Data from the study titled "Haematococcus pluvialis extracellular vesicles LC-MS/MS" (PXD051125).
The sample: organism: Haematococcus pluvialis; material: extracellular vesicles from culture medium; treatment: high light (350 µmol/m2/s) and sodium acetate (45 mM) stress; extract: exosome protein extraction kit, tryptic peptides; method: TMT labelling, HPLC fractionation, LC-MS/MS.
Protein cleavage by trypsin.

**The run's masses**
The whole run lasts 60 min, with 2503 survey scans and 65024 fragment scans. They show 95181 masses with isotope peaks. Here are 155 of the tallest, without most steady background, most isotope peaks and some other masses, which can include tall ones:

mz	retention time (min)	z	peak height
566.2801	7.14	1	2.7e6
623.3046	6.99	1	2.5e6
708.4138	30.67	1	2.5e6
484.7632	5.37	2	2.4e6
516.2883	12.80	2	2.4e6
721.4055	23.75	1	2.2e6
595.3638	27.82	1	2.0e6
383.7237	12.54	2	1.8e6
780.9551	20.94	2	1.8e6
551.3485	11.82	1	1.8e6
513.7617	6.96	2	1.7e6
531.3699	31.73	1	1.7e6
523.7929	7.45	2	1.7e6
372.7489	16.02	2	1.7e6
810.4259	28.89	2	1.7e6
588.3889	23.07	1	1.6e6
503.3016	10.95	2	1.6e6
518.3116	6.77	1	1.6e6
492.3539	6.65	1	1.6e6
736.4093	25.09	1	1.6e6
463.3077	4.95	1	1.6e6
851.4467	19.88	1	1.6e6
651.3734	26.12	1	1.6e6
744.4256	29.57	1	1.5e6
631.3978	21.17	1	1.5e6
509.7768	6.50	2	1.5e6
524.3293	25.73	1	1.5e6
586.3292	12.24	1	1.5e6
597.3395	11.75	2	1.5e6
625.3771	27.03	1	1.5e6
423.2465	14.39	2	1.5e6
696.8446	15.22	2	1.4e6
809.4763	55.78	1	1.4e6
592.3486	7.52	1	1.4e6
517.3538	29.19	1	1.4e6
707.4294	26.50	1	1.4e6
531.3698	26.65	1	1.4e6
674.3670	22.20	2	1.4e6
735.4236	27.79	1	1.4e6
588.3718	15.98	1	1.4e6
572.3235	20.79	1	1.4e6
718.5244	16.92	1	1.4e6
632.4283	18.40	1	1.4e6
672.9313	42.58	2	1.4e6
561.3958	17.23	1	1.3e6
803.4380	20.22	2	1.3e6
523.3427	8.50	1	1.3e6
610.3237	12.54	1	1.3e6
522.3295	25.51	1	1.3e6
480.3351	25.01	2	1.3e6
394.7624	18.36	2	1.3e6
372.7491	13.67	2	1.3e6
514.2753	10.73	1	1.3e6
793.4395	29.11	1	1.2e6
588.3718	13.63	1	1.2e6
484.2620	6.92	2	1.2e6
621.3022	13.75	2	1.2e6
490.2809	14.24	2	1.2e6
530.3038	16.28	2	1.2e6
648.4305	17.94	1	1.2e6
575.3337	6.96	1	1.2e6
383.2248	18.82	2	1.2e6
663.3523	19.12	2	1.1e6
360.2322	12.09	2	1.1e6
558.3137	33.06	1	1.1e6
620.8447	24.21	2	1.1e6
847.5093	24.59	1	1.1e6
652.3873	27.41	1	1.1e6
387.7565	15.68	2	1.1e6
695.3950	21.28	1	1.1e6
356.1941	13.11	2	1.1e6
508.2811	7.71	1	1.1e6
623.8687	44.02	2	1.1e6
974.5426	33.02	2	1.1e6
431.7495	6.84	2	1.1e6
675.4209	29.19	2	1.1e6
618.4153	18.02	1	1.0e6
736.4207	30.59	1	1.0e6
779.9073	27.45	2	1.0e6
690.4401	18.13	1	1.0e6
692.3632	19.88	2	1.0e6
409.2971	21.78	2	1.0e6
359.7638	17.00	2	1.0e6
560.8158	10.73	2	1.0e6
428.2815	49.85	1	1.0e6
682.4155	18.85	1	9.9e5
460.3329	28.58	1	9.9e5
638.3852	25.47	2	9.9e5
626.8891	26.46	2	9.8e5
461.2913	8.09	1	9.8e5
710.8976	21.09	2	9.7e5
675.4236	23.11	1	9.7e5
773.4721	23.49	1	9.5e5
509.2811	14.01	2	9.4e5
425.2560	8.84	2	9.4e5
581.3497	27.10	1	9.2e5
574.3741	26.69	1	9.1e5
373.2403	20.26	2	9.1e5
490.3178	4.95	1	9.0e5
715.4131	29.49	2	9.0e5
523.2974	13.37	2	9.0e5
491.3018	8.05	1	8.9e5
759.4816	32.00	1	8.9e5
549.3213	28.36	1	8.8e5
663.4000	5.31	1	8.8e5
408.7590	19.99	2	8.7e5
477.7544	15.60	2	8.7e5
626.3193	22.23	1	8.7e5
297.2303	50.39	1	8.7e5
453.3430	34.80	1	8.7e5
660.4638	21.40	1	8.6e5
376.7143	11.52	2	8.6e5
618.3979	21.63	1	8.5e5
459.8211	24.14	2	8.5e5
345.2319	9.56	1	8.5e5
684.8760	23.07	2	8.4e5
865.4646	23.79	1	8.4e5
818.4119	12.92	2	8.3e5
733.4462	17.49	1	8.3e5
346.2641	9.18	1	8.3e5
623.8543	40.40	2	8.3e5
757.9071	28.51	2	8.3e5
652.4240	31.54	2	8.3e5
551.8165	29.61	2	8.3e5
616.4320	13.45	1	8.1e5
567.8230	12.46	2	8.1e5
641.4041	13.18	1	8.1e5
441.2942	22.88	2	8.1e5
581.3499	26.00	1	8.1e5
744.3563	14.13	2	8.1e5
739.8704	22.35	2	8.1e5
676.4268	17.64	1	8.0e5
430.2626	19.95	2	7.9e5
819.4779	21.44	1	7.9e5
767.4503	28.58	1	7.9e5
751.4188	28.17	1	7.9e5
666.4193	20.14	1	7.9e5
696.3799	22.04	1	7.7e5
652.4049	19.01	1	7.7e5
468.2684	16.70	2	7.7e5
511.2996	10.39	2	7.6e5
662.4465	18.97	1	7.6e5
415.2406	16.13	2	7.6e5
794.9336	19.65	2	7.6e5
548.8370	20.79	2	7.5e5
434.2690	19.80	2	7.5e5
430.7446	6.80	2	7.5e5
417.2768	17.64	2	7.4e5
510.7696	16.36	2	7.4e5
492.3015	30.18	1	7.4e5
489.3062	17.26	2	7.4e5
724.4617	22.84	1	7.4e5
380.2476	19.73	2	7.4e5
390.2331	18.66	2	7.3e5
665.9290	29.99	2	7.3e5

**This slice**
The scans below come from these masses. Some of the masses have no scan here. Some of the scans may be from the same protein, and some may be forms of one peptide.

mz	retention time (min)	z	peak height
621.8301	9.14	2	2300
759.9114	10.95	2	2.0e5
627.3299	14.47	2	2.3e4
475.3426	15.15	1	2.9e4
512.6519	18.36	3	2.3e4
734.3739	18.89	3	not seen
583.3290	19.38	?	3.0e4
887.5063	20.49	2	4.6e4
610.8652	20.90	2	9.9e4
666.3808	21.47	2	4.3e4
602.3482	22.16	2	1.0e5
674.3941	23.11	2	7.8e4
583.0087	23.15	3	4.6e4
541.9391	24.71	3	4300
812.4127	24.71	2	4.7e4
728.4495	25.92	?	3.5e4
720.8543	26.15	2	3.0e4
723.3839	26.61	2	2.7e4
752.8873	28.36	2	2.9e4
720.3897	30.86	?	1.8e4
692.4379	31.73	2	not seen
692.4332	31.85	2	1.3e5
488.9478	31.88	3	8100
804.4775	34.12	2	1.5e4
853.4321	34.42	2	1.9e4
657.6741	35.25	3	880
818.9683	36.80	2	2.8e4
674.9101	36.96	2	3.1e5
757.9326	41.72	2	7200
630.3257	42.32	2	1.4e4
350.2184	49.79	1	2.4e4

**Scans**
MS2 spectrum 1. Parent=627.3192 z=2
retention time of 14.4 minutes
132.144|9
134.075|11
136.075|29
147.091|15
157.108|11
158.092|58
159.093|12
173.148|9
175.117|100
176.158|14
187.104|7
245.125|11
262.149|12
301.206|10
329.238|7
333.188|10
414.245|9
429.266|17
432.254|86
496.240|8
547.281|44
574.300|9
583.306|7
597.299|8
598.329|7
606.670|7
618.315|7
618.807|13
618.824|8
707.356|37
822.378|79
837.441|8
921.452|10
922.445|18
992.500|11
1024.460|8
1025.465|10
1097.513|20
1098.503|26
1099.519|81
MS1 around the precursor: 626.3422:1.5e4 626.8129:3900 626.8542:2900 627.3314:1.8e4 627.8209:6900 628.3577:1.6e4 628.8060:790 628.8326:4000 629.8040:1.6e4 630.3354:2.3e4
Peptide: (tmt)-AQYDDVASR - high
Fragment matches: imm Y 136.075; y1-H2O 157.108; y1-NH3 158.092; y1-NH3 13C 159.093; y1 175.117; y2-NH3 245.125; y2 262.149; b1 301.206; y3 333.188; y4-H2O 414.245; b2 429.266; y4 432.254; y5 547.281; precursor-H2O^2 618.315; precursor-NH3^2 618.807; b4 707.356; b5 822.378; b6 921.452; b7 992.500

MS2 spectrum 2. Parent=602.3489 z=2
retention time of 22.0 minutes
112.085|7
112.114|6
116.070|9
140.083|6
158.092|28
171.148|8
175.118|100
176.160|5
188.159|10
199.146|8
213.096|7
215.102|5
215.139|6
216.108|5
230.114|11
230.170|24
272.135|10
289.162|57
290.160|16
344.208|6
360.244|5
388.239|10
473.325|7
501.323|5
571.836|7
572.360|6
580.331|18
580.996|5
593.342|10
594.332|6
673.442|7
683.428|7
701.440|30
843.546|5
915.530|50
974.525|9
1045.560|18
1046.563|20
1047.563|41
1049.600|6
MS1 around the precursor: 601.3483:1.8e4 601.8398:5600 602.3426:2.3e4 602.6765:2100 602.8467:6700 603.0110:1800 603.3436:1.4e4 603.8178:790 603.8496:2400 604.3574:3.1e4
Peptide: (tmt)-GTLTVVDNR - high
Source protein: Citrate synthase (HaLaN_15872, A0A699Z8L5, Haematococcus lacustris)
Fragment matches: y1-NH3 158.092; int. VV-CO 171.148; y1 175.118; int. VV 199.146; int. VD 215.102; int. TL 215.139; cleaved tag 230.170; y2-NH3 272.135; y2 289.162; a2 360.244; b2 388.239; a3 473.325; b3 501.323; precursor-H2O^2 593.342; a5 673.442; b5-H2O 683.428; b5 701.440; b7 915.530

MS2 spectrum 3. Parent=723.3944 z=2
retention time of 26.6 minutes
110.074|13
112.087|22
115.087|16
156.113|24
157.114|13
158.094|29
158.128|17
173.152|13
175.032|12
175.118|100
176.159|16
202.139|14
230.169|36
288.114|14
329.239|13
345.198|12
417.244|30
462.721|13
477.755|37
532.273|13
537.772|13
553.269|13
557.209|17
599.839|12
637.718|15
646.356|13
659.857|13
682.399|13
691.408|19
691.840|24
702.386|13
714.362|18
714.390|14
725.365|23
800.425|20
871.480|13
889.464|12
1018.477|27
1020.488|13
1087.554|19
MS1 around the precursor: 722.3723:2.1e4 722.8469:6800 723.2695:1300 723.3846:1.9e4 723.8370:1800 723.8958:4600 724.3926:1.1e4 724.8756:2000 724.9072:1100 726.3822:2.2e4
Peptide: (tmt)-VVEGDAATDALR - medium
Source protein: Uncharacterized protein (HaLaN_10197, A0A699YZV0, Haematococcus lacustris), if the peptide is right
Fragment matches: imm R-NH3 112.087; y1-NH3 158.094; y1 175.118; cleaved tag 230.169; b1 329.239; y6 646.356; precursor-H2O^2 714.390; b6 800.425; b7 871.480; y10 1018.477; b9 1087.554

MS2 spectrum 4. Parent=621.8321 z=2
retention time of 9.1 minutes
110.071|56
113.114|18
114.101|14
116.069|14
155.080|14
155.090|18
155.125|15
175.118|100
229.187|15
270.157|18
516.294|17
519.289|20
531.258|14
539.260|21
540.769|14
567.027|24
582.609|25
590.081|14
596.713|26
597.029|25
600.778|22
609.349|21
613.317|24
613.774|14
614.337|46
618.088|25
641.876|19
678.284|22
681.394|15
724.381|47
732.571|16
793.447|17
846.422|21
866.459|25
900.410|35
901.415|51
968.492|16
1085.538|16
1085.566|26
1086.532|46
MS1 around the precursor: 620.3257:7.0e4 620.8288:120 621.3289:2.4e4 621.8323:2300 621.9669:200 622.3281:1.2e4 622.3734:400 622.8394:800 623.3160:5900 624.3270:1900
Peptide: (tmt)-IHEDAATTR - low
Source protein: riboflavin kinase (HaLaN_06350, A0A699YVT1, Haematococcus lacustris), if the peptide is right
Fragment matches: imm H 110.071; y1 175.118; y5 519.289; b3 609.349; precursor-NH3^2 613.317; b4 724.381; b6 866.459; y8 900.410

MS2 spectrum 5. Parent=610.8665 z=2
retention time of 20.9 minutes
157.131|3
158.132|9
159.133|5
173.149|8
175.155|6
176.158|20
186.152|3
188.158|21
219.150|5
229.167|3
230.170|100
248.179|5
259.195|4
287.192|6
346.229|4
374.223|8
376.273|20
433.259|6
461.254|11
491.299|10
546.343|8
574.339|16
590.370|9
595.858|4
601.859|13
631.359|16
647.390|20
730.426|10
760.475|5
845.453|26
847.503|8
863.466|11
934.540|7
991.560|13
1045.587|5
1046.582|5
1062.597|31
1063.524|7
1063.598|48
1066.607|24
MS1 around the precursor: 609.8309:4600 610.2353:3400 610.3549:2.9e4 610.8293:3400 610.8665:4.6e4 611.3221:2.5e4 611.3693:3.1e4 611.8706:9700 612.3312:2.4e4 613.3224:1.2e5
Peptide: (tmt)-GSSIGVDK(tmt) - high
Source protein: ER membrane protein complex subunit 1 (HaLaN_02100, A0A699YK06, Haematococcus lacustris)
Fragment matches: cleaved tag 230.170; a1 259.195; b1 287.192; a2 346.229; b2 374.223; y1 376.273; a3 433.259; b3 461.254; y2 491.299; a4 546.343; b4 574.339; y3 590.370; precursor-H2O^2 601.859; b5 631.359; y4 647.390; b6 730.426; y5 760.475; b7 845.453; y6 847.503; y7 934.540

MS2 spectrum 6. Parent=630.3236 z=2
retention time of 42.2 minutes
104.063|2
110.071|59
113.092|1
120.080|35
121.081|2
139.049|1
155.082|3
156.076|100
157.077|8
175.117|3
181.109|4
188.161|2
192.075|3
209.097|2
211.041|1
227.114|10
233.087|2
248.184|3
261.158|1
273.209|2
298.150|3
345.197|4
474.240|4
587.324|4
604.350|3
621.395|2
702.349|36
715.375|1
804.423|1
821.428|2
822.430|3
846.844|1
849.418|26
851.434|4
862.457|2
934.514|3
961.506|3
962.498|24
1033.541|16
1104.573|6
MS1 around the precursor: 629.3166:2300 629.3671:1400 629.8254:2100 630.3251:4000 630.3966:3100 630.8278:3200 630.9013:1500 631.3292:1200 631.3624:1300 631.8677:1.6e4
Peptide: (tmt)-DELDFLAAH - high
Source protein: ER membrane protein complex subunit 1 (HaLaN_02100, A0A699YK06, Haematococcus lacustris)
Fragment matches: imm H 110.071; imm F 120.080; y1 156.076; y1 13C 157.077; y2 227.114; int. FL 261.158; y3 298.150; b1 345.197; b2 474.240; b3 587.324; b4 702.349; a5 821.428; b5 849.418; b6 962.498; b7 1033.541; b8 1104.573

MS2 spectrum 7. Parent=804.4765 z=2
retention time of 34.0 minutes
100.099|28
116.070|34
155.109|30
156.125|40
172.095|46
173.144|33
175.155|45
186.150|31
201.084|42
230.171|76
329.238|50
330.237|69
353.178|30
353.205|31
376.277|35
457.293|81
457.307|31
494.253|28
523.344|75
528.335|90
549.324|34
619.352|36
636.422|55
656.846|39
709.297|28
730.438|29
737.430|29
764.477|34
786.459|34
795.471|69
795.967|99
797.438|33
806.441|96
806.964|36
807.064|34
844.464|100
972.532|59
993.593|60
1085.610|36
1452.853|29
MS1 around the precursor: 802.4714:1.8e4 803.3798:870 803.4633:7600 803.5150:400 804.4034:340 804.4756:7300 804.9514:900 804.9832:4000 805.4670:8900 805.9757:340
Peptide: (tmt)-VQASTQQLFK(tmt) - high
Source protein: Uncharacterized protein (HaLaN_30838, A0A6A0AG81, Haematococcus lacustris)
Fragment matches: cleaved tag 230.171; b1 329.238; y1 376.277; b2 457.293; y2 523.344; b3 528.335; y3 636.422; y4 764.477; precursor-H2O^2 795.471; precursor-NH3^2 795.967; b6 844.464; b7 972.532; y6 993.593; b8 1085.610

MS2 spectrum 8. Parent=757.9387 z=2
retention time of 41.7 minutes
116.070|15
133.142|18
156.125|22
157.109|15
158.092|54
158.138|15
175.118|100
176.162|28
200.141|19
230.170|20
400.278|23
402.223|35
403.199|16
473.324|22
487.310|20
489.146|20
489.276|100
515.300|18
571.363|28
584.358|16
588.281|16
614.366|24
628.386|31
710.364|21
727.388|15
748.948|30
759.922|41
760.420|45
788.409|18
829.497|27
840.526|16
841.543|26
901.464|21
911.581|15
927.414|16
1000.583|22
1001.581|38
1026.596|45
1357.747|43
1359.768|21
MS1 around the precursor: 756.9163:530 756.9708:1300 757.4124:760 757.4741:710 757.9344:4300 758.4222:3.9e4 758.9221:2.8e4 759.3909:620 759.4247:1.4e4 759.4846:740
Peptide: (tmt)-GDIVLIADSAGVR - high
Source protein: Carboxyl-terminal-processing peptidase chloroplastic isoform X1 (HaLaN_29654, A0A6A0AEP2, Haematococcus lacustris)
Fragment matches: y1-H2O 157.109; y1-NH3 158.092; y1 175.118; cleaved tag 230.170; b2 402.223; a3 487.310; y5 489.276; b3 515.300; b4 614.366; precursor-H2O^2 748.948; b6 840.526; b7 911.581; y10 1000.583; b8 1026.596

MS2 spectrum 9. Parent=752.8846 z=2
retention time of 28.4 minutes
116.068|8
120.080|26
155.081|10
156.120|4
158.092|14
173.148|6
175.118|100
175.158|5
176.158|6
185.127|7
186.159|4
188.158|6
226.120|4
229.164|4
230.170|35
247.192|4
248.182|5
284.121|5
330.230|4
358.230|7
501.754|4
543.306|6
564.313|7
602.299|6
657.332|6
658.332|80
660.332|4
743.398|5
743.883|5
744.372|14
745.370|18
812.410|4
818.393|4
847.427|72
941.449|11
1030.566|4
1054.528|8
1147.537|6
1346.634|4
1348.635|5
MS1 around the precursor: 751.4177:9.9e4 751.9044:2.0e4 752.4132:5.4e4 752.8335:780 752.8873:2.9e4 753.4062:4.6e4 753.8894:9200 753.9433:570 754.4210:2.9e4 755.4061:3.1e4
Peptide: (tmt)-QGQDPGELFER - high
Source protein: Uncharacterized protein (HaLaN_19517, A0A699ZTV4, Haematococcus lacustris)
Fragment matches: imm F 120.080; int. PG 155.081; y1-NH3 158.092; y1 175.118; cleaved tag 230.170; int. PGE 284.121; a1 330.230; b1 358.230; b3 543.306; y4 564.313; b4 658.332; precursor-H2O^2 743.883; precursor-NH3^2 744.372; b6 812.410; y7 847.427; b7 941.449; b8 1054.528; y10 1147.537

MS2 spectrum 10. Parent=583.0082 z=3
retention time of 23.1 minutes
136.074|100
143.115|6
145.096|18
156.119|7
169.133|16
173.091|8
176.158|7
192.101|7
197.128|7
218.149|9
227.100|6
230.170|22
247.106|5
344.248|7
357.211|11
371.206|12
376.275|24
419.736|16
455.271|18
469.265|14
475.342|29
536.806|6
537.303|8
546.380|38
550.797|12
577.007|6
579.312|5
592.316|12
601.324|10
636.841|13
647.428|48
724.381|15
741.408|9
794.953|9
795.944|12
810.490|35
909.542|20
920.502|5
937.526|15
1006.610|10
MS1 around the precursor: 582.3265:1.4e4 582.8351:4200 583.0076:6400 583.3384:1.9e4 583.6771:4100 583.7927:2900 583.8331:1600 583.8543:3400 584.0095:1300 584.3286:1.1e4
Peptide: (tmt)-RPEEPVYTAVK(tmt) - high
Source protein: ER membrane protein complex subunit 1 (HaLaN_02100, A0A699YK06, Haematococcus lacustris)
Fragment matches: imm Y 136.074; int. TA-CO 145.096; int. PV-CO 169.133; int. TA 173.091; int. PV 197.128; int. PE 227.100; cleaved tag 230.170; b4^2 371.206; y1 376.275; b5^2 419.736; b6^2 469.265; y2 475.342; y3 546.380; b7^2 550.797; precursor-H2O^3 577.007; b8-H2O^2 592.316; b8^2 601.324; b9^2 636.841; y4 647.428; b4-NH3 724.381; b4 741.408; y5 810.490; b6-NH3 920.502; b6 937.526; y7 1006.610

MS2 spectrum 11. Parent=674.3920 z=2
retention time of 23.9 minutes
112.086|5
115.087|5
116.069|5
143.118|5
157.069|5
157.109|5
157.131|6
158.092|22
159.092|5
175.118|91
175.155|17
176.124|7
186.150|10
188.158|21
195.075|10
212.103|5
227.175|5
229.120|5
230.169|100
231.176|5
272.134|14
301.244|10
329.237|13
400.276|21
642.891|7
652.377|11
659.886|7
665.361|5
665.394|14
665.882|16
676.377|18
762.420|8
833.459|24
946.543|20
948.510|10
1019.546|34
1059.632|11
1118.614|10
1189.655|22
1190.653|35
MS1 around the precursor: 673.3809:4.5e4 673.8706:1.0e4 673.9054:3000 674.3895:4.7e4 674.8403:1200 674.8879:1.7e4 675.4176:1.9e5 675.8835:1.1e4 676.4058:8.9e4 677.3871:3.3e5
Peptide: (tmt)-VASTSSALINR - fairly high
Source protein: Uncharacterized protein (HaLaN_06813, A0A699YP36, Haematococcus lacustris)
Fragment matches: imm R-NH3 112.086; y1-H2O 157.109; y1-NH3 158.092; y1 175.118; int. LI 227.175; cleaved tag 230.169; y2-NH3 272.134; a1 301.244; b1 329.237; b2 400.276; precursor-H2O^2 665.394; precursor-NH3^2 665.882; b6 762.420; b7 833.459; b8 946.543; y9 948.510; y10 1019.546; b9 1059.632

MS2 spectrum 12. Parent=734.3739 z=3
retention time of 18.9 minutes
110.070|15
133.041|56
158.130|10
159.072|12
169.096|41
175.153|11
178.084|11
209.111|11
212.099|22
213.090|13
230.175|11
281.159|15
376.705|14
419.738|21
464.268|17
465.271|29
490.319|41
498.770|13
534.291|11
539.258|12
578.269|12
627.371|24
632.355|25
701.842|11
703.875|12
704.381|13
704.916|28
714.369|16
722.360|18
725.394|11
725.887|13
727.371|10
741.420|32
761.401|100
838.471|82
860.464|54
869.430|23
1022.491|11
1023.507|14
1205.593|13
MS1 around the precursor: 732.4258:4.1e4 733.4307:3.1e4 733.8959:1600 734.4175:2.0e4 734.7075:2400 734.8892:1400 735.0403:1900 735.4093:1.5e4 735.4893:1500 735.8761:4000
Peptide: (tmt)-YAPAEVC(cam)GGAGTPNHNK(tmt) - high
Source protein: Uncharacterized protein (HaLaN_19250, A0A699ZH24, Haematococcus lacustris)
Fragment matches: imm H 110.070; imm C(cam) 133.041; int. AP 169.096; y5^2 419.738; b2 464.268; y2 490.319; y7^2 498.770; y8^2 534.291; y3 627.371; b4 632.355; y4 741.420; b5 761.401; y5 838.471; b6 860.464; y15^2 869.430; b10 1205.593

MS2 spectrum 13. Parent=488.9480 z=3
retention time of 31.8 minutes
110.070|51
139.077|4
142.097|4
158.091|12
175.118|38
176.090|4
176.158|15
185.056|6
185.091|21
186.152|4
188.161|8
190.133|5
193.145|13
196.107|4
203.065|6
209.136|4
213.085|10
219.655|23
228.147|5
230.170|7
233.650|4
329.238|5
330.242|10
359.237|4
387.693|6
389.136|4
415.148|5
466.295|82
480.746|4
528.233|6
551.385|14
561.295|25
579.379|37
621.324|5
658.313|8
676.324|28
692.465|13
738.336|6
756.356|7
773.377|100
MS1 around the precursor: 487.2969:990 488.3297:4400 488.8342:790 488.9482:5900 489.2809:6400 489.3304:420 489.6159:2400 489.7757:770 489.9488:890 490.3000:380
Peptide: (tmt)-VHLLPDSDLAR - high
Source protein: ER membrane protein complex subunit 1 (HaLaN_02100, A0A699YK06, Haematococcus lacustris)
Fragment matches: imm H 110.070; y1-NH3 158.091; y1 175.118; int. DS-H2O 185.056; int. PD-CO 185.091; int. DS 203.065; int. PD 213.085; cleaved tag 230.170; b2^2 233.650; b1 329.238; y3 359.237; int. PDSD 415.148; b2 466.295; a3 551.385; y5 561.295; b3 579.379; y6-H2O 658.313; y6 676.324; b4 692.465; y7-NH3 756.356; y7 773.377

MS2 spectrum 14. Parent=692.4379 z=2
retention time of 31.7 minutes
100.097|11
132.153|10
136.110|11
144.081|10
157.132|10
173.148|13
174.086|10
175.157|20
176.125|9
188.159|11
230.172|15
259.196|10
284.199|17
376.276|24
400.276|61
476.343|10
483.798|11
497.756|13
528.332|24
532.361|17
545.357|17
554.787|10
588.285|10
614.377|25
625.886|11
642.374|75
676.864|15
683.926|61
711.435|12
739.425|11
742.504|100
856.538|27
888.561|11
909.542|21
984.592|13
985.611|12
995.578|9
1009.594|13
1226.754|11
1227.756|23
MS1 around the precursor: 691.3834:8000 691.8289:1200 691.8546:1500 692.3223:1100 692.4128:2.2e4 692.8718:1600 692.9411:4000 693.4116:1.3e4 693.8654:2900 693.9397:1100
Peptide: (tmt)-GIQNPIGVK(tmt) - high
Source protein: Phospho-2-dehydro-3-deoxyheptonate aldolase (HaLaN_08649, A0A699YST5, Haematococcus lacustris)
Fragment matches: a1 259.196; y1 376.276; b2 400.276; b3 528.332; y3 532.361; a4 614.377; b4 642.374; precursor-NH3^2 683.926; a5 711.435; b5 739.425; y5 742.504; y6 856.538; b7 909.542; y7 984.592

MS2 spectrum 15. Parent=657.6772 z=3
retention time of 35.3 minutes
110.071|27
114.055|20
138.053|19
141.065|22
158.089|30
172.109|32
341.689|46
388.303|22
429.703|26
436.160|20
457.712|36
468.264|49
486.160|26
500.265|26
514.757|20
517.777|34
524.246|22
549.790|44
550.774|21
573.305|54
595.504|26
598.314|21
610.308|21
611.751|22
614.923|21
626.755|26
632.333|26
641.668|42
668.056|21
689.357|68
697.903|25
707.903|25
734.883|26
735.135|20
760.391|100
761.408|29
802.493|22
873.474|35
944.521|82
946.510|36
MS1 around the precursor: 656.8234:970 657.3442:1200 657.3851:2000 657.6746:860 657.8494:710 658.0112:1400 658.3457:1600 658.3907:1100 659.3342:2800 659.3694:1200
Peptide: (tmt)-IDDHM(ox)GIAIAGLTADGR - fairly high
Source protein: Proteasome subunit alpha type (HaLaN_08589, A0A699YTA5, Haematococcus lacustris)
Fragment matches: imm H 110.071; y1-NH3 158.089; b6^2 457.712; b3 573.305; y6 632.333; y7 689.357; y8 760.391; y9 873.474

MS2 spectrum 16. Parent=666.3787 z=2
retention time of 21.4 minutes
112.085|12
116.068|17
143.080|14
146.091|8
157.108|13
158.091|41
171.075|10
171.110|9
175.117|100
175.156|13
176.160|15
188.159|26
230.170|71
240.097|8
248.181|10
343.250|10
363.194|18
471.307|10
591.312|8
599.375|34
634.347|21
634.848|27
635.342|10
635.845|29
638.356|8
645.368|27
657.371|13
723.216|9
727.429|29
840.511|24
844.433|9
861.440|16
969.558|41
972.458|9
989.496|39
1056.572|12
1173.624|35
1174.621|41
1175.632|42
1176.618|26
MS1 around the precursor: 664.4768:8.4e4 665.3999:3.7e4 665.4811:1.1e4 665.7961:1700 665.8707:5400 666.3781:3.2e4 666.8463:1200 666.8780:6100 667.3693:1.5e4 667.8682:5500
Peptide: (tmt)-LQQQLESTR - high
Source protein: Uncharacterized protein (HaLaN_18327, A0A699ZJ16, Haematococcus lacustris)
Fragment matches: imm R-NH3 112.085; y1-H2O 157.108; y1-NH3 158.091; y1 175.117; cleaved tag 230.170; b1 343.250; y3 363.194; b2 471.307; b3 599.375; precursor-H2O^2 657.371; b4 727.429; b5 840.511; y7 861.440; b6 969.558; y8-NH3 972.458; y8 989.496; b7 1056.572

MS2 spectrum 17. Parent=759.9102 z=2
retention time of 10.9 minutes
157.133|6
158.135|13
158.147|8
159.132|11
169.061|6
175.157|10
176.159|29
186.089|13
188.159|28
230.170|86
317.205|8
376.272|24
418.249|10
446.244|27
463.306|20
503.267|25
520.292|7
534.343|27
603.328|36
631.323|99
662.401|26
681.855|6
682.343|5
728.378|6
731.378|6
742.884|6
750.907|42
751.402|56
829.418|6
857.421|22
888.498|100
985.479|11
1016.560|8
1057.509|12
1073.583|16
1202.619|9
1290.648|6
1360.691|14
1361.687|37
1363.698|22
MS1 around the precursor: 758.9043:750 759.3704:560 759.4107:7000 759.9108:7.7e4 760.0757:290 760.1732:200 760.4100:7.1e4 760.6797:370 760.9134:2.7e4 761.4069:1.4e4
Peptide: (tmt)-SEGQPEQASK(tmt) - high
Source protein: ABM domain-containing protein (HaLaN_10239, A0A699YVL2, Haematococcus lacustris)
Fragment matches: int. GQ 186.089; cleaved tag 230.170; b1 317.205; y1 376.272; a2 418.249; b2 446.244; y2 463.306; b3 503.267; y3 534.343; a4 603.328; b4 631.323; y4 662.401; b5 728.378; precursor-H2O^2 750.907; precursor-NH3^2 751.402; a6 829.418; b6 857.421; y6 888.498; b7 985.479; y7 1016.560; y8 1073.583; y9 1202.619

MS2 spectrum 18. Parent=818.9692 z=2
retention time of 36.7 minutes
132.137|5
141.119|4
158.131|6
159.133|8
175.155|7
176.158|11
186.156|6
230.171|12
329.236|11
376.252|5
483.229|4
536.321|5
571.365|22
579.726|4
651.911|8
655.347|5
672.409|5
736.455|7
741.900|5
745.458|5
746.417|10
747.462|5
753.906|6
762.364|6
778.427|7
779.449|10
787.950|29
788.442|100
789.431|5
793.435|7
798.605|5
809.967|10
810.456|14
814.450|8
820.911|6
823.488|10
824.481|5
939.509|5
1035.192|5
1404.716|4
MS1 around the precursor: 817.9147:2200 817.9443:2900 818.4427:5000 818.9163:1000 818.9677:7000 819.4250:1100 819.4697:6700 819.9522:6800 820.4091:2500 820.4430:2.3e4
Peptide: (tmt)-VLEQDSFNVK(tmt) - fairly high
Source protein: peptidylprolyl isomerase (HaLaN_24563, A0A699ZU57, Haematococcus lacustris)
Fragment matches: cleaved tag 230.171; b1 329.236; b3 571.365; y4 736.455; precursor-H2O^2 809.967; precursor-NH3^2 810.456; b5 814.450; y5 823.488

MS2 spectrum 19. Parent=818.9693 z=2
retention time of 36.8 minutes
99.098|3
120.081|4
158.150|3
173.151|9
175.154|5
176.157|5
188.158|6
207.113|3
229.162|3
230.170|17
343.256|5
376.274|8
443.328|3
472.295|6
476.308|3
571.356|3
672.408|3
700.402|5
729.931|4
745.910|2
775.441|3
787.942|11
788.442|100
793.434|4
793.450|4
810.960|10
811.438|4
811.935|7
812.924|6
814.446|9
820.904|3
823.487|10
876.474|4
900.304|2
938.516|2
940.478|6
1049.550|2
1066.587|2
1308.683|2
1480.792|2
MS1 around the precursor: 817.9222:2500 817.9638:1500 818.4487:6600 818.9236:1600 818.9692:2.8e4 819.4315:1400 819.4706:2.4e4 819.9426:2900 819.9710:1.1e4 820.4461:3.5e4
Same precursor as scan 18 and at about the same time. The peaks in common include that scan's b3, b5 and y5.
Peptide: (tmt)-VLEQDSFNVK(tmt) - fairly high
Source protein: peptidylprolyl isomerase (HaLaN_24563, A0A699ZU57, Haematococcus lacustris)
Fragment matches: imm F 120.081; cleaved tag 230.170; y1 376.274; b3 571.356; b5 814.446; y5 823.487; y6 938.516; y7-NH3 1049.550; y7 1066.587; y9 1308.683

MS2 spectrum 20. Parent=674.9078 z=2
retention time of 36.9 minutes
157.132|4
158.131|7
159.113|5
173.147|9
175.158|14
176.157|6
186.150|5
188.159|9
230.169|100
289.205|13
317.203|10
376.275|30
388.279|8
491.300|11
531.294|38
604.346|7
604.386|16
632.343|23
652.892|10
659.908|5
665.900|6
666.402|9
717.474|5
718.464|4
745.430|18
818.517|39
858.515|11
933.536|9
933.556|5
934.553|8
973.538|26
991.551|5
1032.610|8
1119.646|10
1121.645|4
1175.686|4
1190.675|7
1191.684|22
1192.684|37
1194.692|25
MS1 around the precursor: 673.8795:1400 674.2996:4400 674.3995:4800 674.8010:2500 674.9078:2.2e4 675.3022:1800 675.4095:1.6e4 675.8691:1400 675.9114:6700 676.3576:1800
Peptide: (tmt)-SVDTLLDK(tmt) - high
Source protein: Eukaryotic translation initiation factor 2 subunit beta (HaLaN_18203, A0A699ZIS4, Haematococcus lacustris)
Fragment matches: cleaved tag 230.169; a1 289.205; b1 317.203; y1 376.275; a2 388.279; y2 491.300; b3 531.294; a4 604.346; y3 604.386; b4 632.343; precursor-H2O^2 665.900; precursor-NH3^2 666.402; y4 717.474; b5 745.430; y5 818.517; b6 858.515; y6 933.536; b7 973.538; y7 1032.610

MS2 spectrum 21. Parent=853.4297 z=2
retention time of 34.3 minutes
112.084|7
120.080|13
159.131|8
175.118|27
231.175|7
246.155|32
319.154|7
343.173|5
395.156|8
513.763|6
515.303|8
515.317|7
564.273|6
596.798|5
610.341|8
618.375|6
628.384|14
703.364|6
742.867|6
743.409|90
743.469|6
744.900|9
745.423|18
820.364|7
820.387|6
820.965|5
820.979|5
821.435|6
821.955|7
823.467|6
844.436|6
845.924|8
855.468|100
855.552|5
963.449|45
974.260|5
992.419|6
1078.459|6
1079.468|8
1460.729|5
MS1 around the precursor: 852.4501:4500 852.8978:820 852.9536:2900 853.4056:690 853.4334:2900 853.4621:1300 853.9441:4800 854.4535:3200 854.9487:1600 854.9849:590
Peptide: (tmt)-GDIIN(deam)GPEFTADAR - medium
Source protein: Phospho-2-dehydro-3-deoxyheptonate aldolase (HaLaN_08649, A0A699YST5, Haematococcus lacustris), if the peptide is right
Fragment matches: imm F 120.080; y1 175.118; y2 246.155; y3-H2O 343.173; b3 515.303; b4 628.384; b5 743.409; y9 963.449

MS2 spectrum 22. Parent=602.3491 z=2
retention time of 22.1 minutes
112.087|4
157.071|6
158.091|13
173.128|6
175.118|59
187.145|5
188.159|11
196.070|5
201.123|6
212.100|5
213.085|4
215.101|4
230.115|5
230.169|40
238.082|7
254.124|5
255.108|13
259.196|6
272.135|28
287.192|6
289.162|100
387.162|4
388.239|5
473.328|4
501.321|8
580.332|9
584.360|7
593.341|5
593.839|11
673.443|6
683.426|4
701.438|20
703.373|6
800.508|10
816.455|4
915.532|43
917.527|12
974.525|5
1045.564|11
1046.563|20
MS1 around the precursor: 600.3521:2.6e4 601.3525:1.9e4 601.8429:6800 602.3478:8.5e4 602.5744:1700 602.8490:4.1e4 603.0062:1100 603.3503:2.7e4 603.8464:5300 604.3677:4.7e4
Same precursor as scan 2 and at about the same time. Shared peaks include that scan's b2, b3, b5, b7, y1 and y2.
Peptide: (tmt)-GTLTVVDNR - high
Source protein: Citrate synthase (HaLaN_15872, A0A699Z8L5, Haematococcus lacustris)
Fragment matches: imm R-NH3 112.087; y1-NH3 158.091; int. TV-CO 173.128; y1 175.118; int. TV 201.123; int. VD 215.101; cleaved tag 230.169; a1 259.196; y2-NH3 272.135; b1 287.192; y2 289.162; y3-NH3 387.162; b2 388.239; a3 473.328; b3 501.321; b4-H2O 584.360; precursor-H2O^2 593.341; precursor-NH3^2 593.839; a5 673.443; b5-H2O 683.426; b5 701.438; y6 703.373; b6 800.508; y7 816.455; b7 915.532

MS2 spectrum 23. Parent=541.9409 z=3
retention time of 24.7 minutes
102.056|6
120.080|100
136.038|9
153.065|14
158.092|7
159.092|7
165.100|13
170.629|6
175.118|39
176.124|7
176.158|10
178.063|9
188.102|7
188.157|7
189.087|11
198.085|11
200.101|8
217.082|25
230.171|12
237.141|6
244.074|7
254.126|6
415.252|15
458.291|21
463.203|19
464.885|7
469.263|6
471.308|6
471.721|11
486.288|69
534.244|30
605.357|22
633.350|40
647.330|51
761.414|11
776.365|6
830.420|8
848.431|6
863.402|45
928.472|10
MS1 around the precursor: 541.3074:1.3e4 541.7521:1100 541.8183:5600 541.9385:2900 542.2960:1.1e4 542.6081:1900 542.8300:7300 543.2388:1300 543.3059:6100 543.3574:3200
Peptide: (tmt)-QGAFQSELAQC(cam)R - high
Source protein: Acyl-CoA_dh_1 domain-containing protein (HaLaN_19080, A0A699ZKZ6, Haematococcus lacustris)
Fragment matches: imm E 102.056; imm F 120.080; y1-NH3 158.092; y1 175.118; int. SE-CO 189.087; int. AQ 200.101; int. SE 217.082; cleaved tag 230.171; b2 415.252; a3 458.291; y3 463.203; b3-NH3 469.263; b3 486.288; y4 534.244; a4 605.357; b4 633.350; y5 647.330; b5 761.414; y6 776.365; b6-H2O 830.420; b6 848.431; y7 863.402

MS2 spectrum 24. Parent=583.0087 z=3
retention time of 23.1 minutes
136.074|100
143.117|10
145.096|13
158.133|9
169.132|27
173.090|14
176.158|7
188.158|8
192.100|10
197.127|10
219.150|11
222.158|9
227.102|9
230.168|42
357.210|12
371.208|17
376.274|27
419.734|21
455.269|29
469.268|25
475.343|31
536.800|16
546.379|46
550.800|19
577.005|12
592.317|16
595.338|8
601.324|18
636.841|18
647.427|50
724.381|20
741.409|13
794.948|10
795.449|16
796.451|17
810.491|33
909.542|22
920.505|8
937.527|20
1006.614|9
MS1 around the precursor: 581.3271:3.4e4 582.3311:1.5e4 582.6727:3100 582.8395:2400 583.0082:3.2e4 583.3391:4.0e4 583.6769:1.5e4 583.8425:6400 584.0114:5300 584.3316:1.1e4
Same precursor as scan 10 and at about the same time. Shared peaks include that scan's b8^2, b9^2, y1, y2, y3, y4, y5 and y7.
Peptide: (tmt)-RPEEPVYTAVK(tmt) - high
Source protein: ER membrane protein complex subunit 1 (HaLaN_02100, A0A699YK06, Haematococcus lacustris)
Fragment matches: imm Y 136.074; int. TA-CO 145.096; int. PV-CO 169.132; int. TA 173.090; int. PV 197.127; int. PE 227.102; cleaved tag 230.168; b4^2 371.208; y1 376.274; b5^2 419.734; b6^2 469.268; y2 475.343; y3 546.379; b7^2 550.800; precursor-H2O^3 577.005; b8-H2O^2 592.317; b3-NH3 595.338; b8^2 601.324; b9^2 636.841; y4 647.427; b4-NH3 724.381; b4 741.409; y5 810.491; b6-NH3 920.505; b6 937.527; y7 1006.614

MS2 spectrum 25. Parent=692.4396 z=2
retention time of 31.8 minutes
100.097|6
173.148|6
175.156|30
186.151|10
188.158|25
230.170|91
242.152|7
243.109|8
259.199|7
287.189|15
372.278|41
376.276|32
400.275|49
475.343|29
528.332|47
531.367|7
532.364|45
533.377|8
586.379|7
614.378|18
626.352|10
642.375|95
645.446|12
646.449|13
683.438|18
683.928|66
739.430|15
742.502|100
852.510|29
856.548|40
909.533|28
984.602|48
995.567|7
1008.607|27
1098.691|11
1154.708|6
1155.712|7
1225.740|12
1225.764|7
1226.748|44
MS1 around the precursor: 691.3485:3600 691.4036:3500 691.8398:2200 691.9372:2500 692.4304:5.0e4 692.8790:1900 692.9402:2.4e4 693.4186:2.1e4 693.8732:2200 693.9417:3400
Same precursor as scan 14 and at about the same time. Shared peaks include that scan's b4, b5, b7, y1, y3, y5, y6 and y7.
Peptide: (tmt)-GIQNPIGVK(tmt) - high
Source protein: Phospho-2-dehydro-3-deoxyheptonate aldolase (HaLaN_08649, A0A699YST5, Haematococcus lacustris)
Fragment matches: cleaved tag 230.170; int. QN 243.109; a1 259.199; b1 287.189; a2 372.278; y1 376.276; b2 400.275; y2 475.343; b3 528.332; y3 532.364; a4 614.378; b4 642.375; y4 645.446; precursor-H2O^2 683.438; precursor-NH3^2 683.928; b5 739.430; y5 742.502; b6 852.510; y6 856.548; b7 909.533; y7 984.602; b8 1008.607

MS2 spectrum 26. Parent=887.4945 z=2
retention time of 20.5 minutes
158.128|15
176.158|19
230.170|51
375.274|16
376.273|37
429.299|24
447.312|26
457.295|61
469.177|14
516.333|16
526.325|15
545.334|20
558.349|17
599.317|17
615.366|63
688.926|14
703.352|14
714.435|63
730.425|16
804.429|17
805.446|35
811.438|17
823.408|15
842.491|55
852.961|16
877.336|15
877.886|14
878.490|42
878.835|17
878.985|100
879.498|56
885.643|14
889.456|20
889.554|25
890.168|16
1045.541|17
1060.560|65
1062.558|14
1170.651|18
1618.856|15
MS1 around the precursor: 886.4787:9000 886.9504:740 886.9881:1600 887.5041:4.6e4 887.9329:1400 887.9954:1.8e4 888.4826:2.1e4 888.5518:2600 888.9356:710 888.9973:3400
Peptide: (tmt)-GGLSAVQQNNEAK(tmt) - high
Source protein: phosphoserine transaminase (HaLaN_24757, A0A699ZV99, Haematococcus lacustris)
Fragment matches: cleaved tag 230.170; y1 376.273; a3 429.299; y2 447.312; b3 457.295; b4-H2O 526.325; y3-H2O 558.349; b5 615.366; b6 714.435; y5 804.429; b7 842.491; precursor-H2O^2 878.490; precursor-NH3^2 878.985; y7 1060.560

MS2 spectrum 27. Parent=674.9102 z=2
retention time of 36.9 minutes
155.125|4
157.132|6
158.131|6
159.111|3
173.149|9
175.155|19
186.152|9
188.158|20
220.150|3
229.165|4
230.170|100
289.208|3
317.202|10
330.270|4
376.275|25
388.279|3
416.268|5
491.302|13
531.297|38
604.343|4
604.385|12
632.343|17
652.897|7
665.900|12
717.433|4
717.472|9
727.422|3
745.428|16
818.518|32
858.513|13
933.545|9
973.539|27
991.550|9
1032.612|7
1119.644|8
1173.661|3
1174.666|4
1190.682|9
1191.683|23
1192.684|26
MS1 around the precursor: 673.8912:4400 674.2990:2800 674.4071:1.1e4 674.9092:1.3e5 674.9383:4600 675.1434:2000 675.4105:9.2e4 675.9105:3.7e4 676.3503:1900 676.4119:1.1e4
Same precursor as scan 20 and at about the same time. Shared peaks include that scan's b7, y1, y2, y3, y4, y5, y6 and y7.
Peptide: (tmt)-SVDTLLDK(tmt) - high
Source protein: Eukaryotic translation initiation factor 2 subunit beta (HaLaN_18203, A0A699ZIS4, Haematococcus lacustris)
Fragment matches: cleaved tag 230.170; a1 289.208; b1 317.202; y1 376.275; a2 388.279; b2 416.268; y2 491.302; b3 531.297; y3 604.385; b4 632.343; precursor-H2O^2 665.900; a5 717.433; y4 717.472; b5-H2O 727.422; b5 745.428; y5 818.518; b6 858.513; y6 933.545; b7 973.539; y7 1032.612

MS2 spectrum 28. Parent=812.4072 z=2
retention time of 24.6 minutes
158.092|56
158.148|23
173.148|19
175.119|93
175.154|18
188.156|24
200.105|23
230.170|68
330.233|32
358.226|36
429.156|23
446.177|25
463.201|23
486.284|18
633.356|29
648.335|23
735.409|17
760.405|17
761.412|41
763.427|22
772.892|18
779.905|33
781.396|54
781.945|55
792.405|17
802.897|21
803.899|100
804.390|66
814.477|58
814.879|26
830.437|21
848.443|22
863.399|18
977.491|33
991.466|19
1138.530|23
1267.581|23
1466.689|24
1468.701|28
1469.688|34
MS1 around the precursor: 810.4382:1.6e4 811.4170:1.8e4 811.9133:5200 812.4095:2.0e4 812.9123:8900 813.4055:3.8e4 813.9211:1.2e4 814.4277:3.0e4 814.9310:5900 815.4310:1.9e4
The same neutral mass as scan 23, in a different charge state and at about the same time. Shared peaks include scan 23's b3, b4, b5, b6, y1, y3 and y7.
Peptide: (tmt)-QGAFQSELAQC(cam)R - high
Source protein: Acyl-CoA_dh_1 domain-containing protein (HaLaN_19080, A0A699ZKZ6, Haematococcus lacustris)
Fragment matches: y1-NH3 158.092; y1 175.119; cleaved tag 230.170; a1 330.233; b1 358.226; y3-NH3 446.177; y3 463.201; b3 486.284; b4 633.356; b5 761.412; precursor-NH3^2 803.899; b6-H2O 830.437; b6 848.443; y7 863.399; b7 977.491; y8 991.466; y9 1138.530

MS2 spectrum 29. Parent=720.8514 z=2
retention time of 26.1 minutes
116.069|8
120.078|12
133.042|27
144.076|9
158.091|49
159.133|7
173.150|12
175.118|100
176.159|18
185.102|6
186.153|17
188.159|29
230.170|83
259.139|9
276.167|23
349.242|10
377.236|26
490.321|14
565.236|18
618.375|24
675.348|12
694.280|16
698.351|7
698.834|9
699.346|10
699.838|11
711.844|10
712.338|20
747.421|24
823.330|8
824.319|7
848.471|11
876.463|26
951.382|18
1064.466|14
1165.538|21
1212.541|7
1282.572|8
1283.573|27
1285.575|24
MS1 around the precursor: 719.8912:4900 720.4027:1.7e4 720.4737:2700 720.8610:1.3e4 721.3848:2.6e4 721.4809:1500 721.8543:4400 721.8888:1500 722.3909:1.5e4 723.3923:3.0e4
Peptide: (tmt)-FLQEEC(cam)ETR - high
Source protein: ABC transporter domain-containing protein (HaLaN_08024, A0A699YZE5, Haematococcus lacustris)
Fragment matches: imm F 120.078; imm C(cam) 133.042; y1-NH3 158.091; y1 175.118; cleaved tag 230.170; y2-NH3 259.139; y2 276.167; a1 349.242; b1 377.236; b2 490.321; y4 565.236; b3 618.375; y5 694.280; precursor-H2O^2 711.844; precursor-NH3^2 712.338; b4 747.421; y6 823.330; a5 848.471; b5 876.463; y7 951.382; y8 1064.466; b7 1165.538

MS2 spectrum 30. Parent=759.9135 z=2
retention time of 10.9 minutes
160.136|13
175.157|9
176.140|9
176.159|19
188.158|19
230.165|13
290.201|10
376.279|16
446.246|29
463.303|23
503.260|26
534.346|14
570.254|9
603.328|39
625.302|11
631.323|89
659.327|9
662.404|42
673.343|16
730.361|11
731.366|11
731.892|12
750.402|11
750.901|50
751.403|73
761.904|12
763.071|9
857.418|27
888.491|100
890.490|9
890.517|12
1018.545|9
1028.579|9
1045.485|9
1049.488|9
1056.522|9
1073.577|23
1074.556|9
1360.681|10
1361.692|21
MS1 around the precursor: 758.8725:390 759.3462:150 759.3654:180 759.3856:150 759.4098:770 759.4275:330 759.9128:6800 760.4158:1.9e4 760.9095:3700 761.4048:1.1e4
Same precursor as scan 17 and at about the same time. Recurring here: that scan's b4, b6, y1, y2, y3, y4, y6 and y8.
Peptide: (tmt)-SEGQPEQASK(tmt) - high
Source protein: ABM domain-containing protein (HaLaN_10239, A0A699YVL2, Haematococcus lacustris)
Fragment matches: y1 376.279; b2 446.246; y2 463.303; b3 503.260; y3 534.346; a4 603.328; b4 631.323; y4 662.404; precursor-H2O^2 750.901; precursor-NH3^2 751.403; b6 857.418; y6 888.491; b8 1056.522; y8 1073.577

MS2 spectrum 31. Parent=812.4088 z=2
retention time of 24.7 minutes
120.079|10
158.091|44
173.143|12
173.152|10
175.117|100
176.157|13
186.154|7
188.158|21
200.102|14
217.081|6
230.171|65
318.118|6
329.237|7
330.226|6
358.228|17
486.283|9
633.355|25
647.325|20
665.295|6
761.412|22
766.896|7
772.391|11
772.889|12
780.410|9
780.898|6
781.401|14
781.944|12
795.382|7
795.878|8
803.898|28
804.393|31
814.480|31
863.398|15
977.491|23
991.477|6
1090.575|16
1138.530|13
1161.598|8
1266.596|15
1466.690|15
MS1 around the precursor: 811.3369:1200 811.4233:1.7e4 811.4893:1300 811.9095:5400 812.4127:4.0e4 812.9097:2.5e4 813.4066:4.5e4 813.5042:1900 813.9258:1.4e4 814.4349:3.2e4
Same neutral mass as scan 23, in a different charge state and at about the same time. Recurring here: scan 23's b3, b4, b5, y1, y5 and y7.
Peptide: (tmt)-QGAFQSELAQC(cam)R - high
Source protein: Acyl-CoA_dh_1 domain-containing protein (HaLaN_19080, A0A699ZKZ6, Haematococcus lacustris)
Fragment matches: imm F 120.079; y1-NH3 158.091; y1 175.117; int. AQ 200.102; int. SE 217.081; cleaved tag 230.171; y2-NH3 318.118; b1 358.228; b3 486.283; b4 633.355; y5 647.325; b5 761.412; precursor-NH3^2 803.898; precursor-NH3^2 13C 804.393; y7 863.398; b7 977.491; y8 991.477; b8 1090.575; y9 1138.530; b9 1161.598; y11 1266.596

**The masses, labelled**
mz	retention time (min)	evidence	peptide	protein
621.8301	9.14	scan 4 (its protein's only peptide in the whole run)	(tmt)-IHEDAATTR (uncertain)	riboflavin kinase (A0A699YVT1), if the peptide is right (rests on one peptide)
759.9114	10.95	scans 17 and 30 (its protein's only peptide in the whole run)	(tmt)-SEGQPEQASK(tmt)	ABM domain-containing protein (A0A699YVL2) (rests on one peptide)
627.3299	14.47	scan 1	(tmt)-AQYDDVASR	-
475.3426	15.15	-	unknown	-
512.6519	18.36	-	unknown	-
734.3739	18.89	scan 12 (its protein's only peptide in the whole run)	(tmt)-YAPAEVC(cam)GGAGTPNHNK(tmt)	Uncharacterized protein (A0A699ZH24) (rests on one peptide)
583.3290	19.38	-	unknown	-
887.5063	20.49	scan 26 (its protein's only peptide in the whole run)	(tmt)-GGLSAVQQNNEAK(tmt)	phosphoserine transaminase (A0A699ZV99) (rests on one peptide)
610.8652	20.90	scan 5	(tmt)-GSSIGVDK(tmt)	ER membrane protein complex subunit 1 (A0A699YK06)
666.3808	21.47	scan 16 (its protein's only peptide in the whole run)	(tmt)-LQQQLESTR	Uncharacterized protein (A0A699ZJ16) (rests on one peptide)
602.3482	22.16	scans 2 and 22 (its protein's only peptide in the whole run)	(tmt)-GTLTVVDNR	Citrate synthase (A0A699Z8L5) (rests on one peptide)
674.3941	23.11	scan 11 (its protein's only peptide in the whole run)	(tmt)-VASTSSALINR	Uncharacterized protein (A0A699YP36) (rests on one peptide)
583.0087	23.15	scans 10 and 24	(tmt)-RPEEPVYTAVK(tmt)	ER membrane protein complex subunit 1 (A0A699YK06)
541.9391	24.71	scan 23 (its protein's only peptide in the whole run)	(tmt)-QGAFQSELAQC(cam)R	Acyl-CoA_dh_1 domain-containing protein (A0A699ZKZ6) (rests on one peptide)
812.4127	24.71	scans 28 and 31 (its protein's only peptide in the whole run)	(tmt)-QGAFQSELAQC(cam)R	Acyl-CoA_dh_1 domain-containing protein (A0A699ZKZ6) (rests on one peptide)
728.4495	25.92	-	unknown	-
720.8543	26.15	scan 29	(tmt)-FLQEEC(cam)ETR	ABC transporter domain-containing protein (A0A699YZE5)
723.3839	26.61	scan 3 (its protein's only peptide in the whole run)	(tmt)-VVEGDAATDALR (uncertain)	Uncharacterized protein (A0A699YZV0), if the peptide is right (rests on one peptide)
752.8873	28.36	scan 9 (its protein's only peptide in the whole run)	(tmt)-QGQDPGELFER	Uncharacterized protein (A0A699ZTV4) (rests on one peptide)
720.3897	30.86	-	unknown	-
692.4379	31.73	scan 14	(tmt)-GIQNPIGVK(tmt)	Phospho-2-dehydro-3-deoxyheptonate aldolase (A0A699YST5)
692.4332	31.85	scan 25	(tmt)-GIQNPIGVK(tmt)	Phospho-2-dehydro-3-deoxyheptonate aldolase (A0A699YST5)
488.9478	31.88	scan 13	(tmt)-VHLLPDSDLAR	ER membrane protein complex subunit 1 (A0A699YK06)
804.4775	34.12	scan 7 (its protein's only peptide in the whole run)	(tmt)-VQASTQQLFK(tmt)	Uncharacterized protein (A0A6A0AG81) (rests on one peptide)
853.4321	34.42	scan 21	(tmt)-GDIIN(deam)GPEFTADAR (uncertain)	Phospho-2-dehydro-3-deoxyheptonate aldolase (A0A699YST5), if the peptide is right
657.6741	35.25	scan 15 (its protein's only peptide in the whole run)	(tmt)-IDDHM(ox)GIAIAGLTADGR	Proteasome subunit alpha type (A0A699YTA5) (rests on one peptide)
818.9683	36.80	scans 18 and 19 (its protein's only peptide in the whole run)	(tmt)-VLEQDSFNVK(tmt)	peptidylprolyl isomerase (A0A699ZU57) (rests on one peptide)
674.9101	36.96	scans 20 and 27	(tmt)-SVDTLLDK(tmt)	Eukaryotic translation initiation factor 2 subunit beta (A0A699ZIS4)
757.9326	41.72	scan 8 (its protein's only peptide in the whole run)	(tmt)-GDIVLIADSAGVR	Carboxyl-terminal-processing peptidase chloroplastic isoform X1 (A0A6A0AEP2) (rests on one peptide)
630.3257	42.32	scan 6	(tmt)-DELDFLAAH	ER membrane protein complex subunit 1 (A0A699YK06)
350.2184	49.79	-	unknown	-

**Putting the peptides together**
- Scans 5, 6, 10, 13 and 24: 4 peptides of ER membrane protein complex subunit 1 (HaLaN_02100, A0A699YK06, Haematococcus lacustris). These scans cover residues 261-268, 395-405, 471-481 and 513-521 of its 670 residues.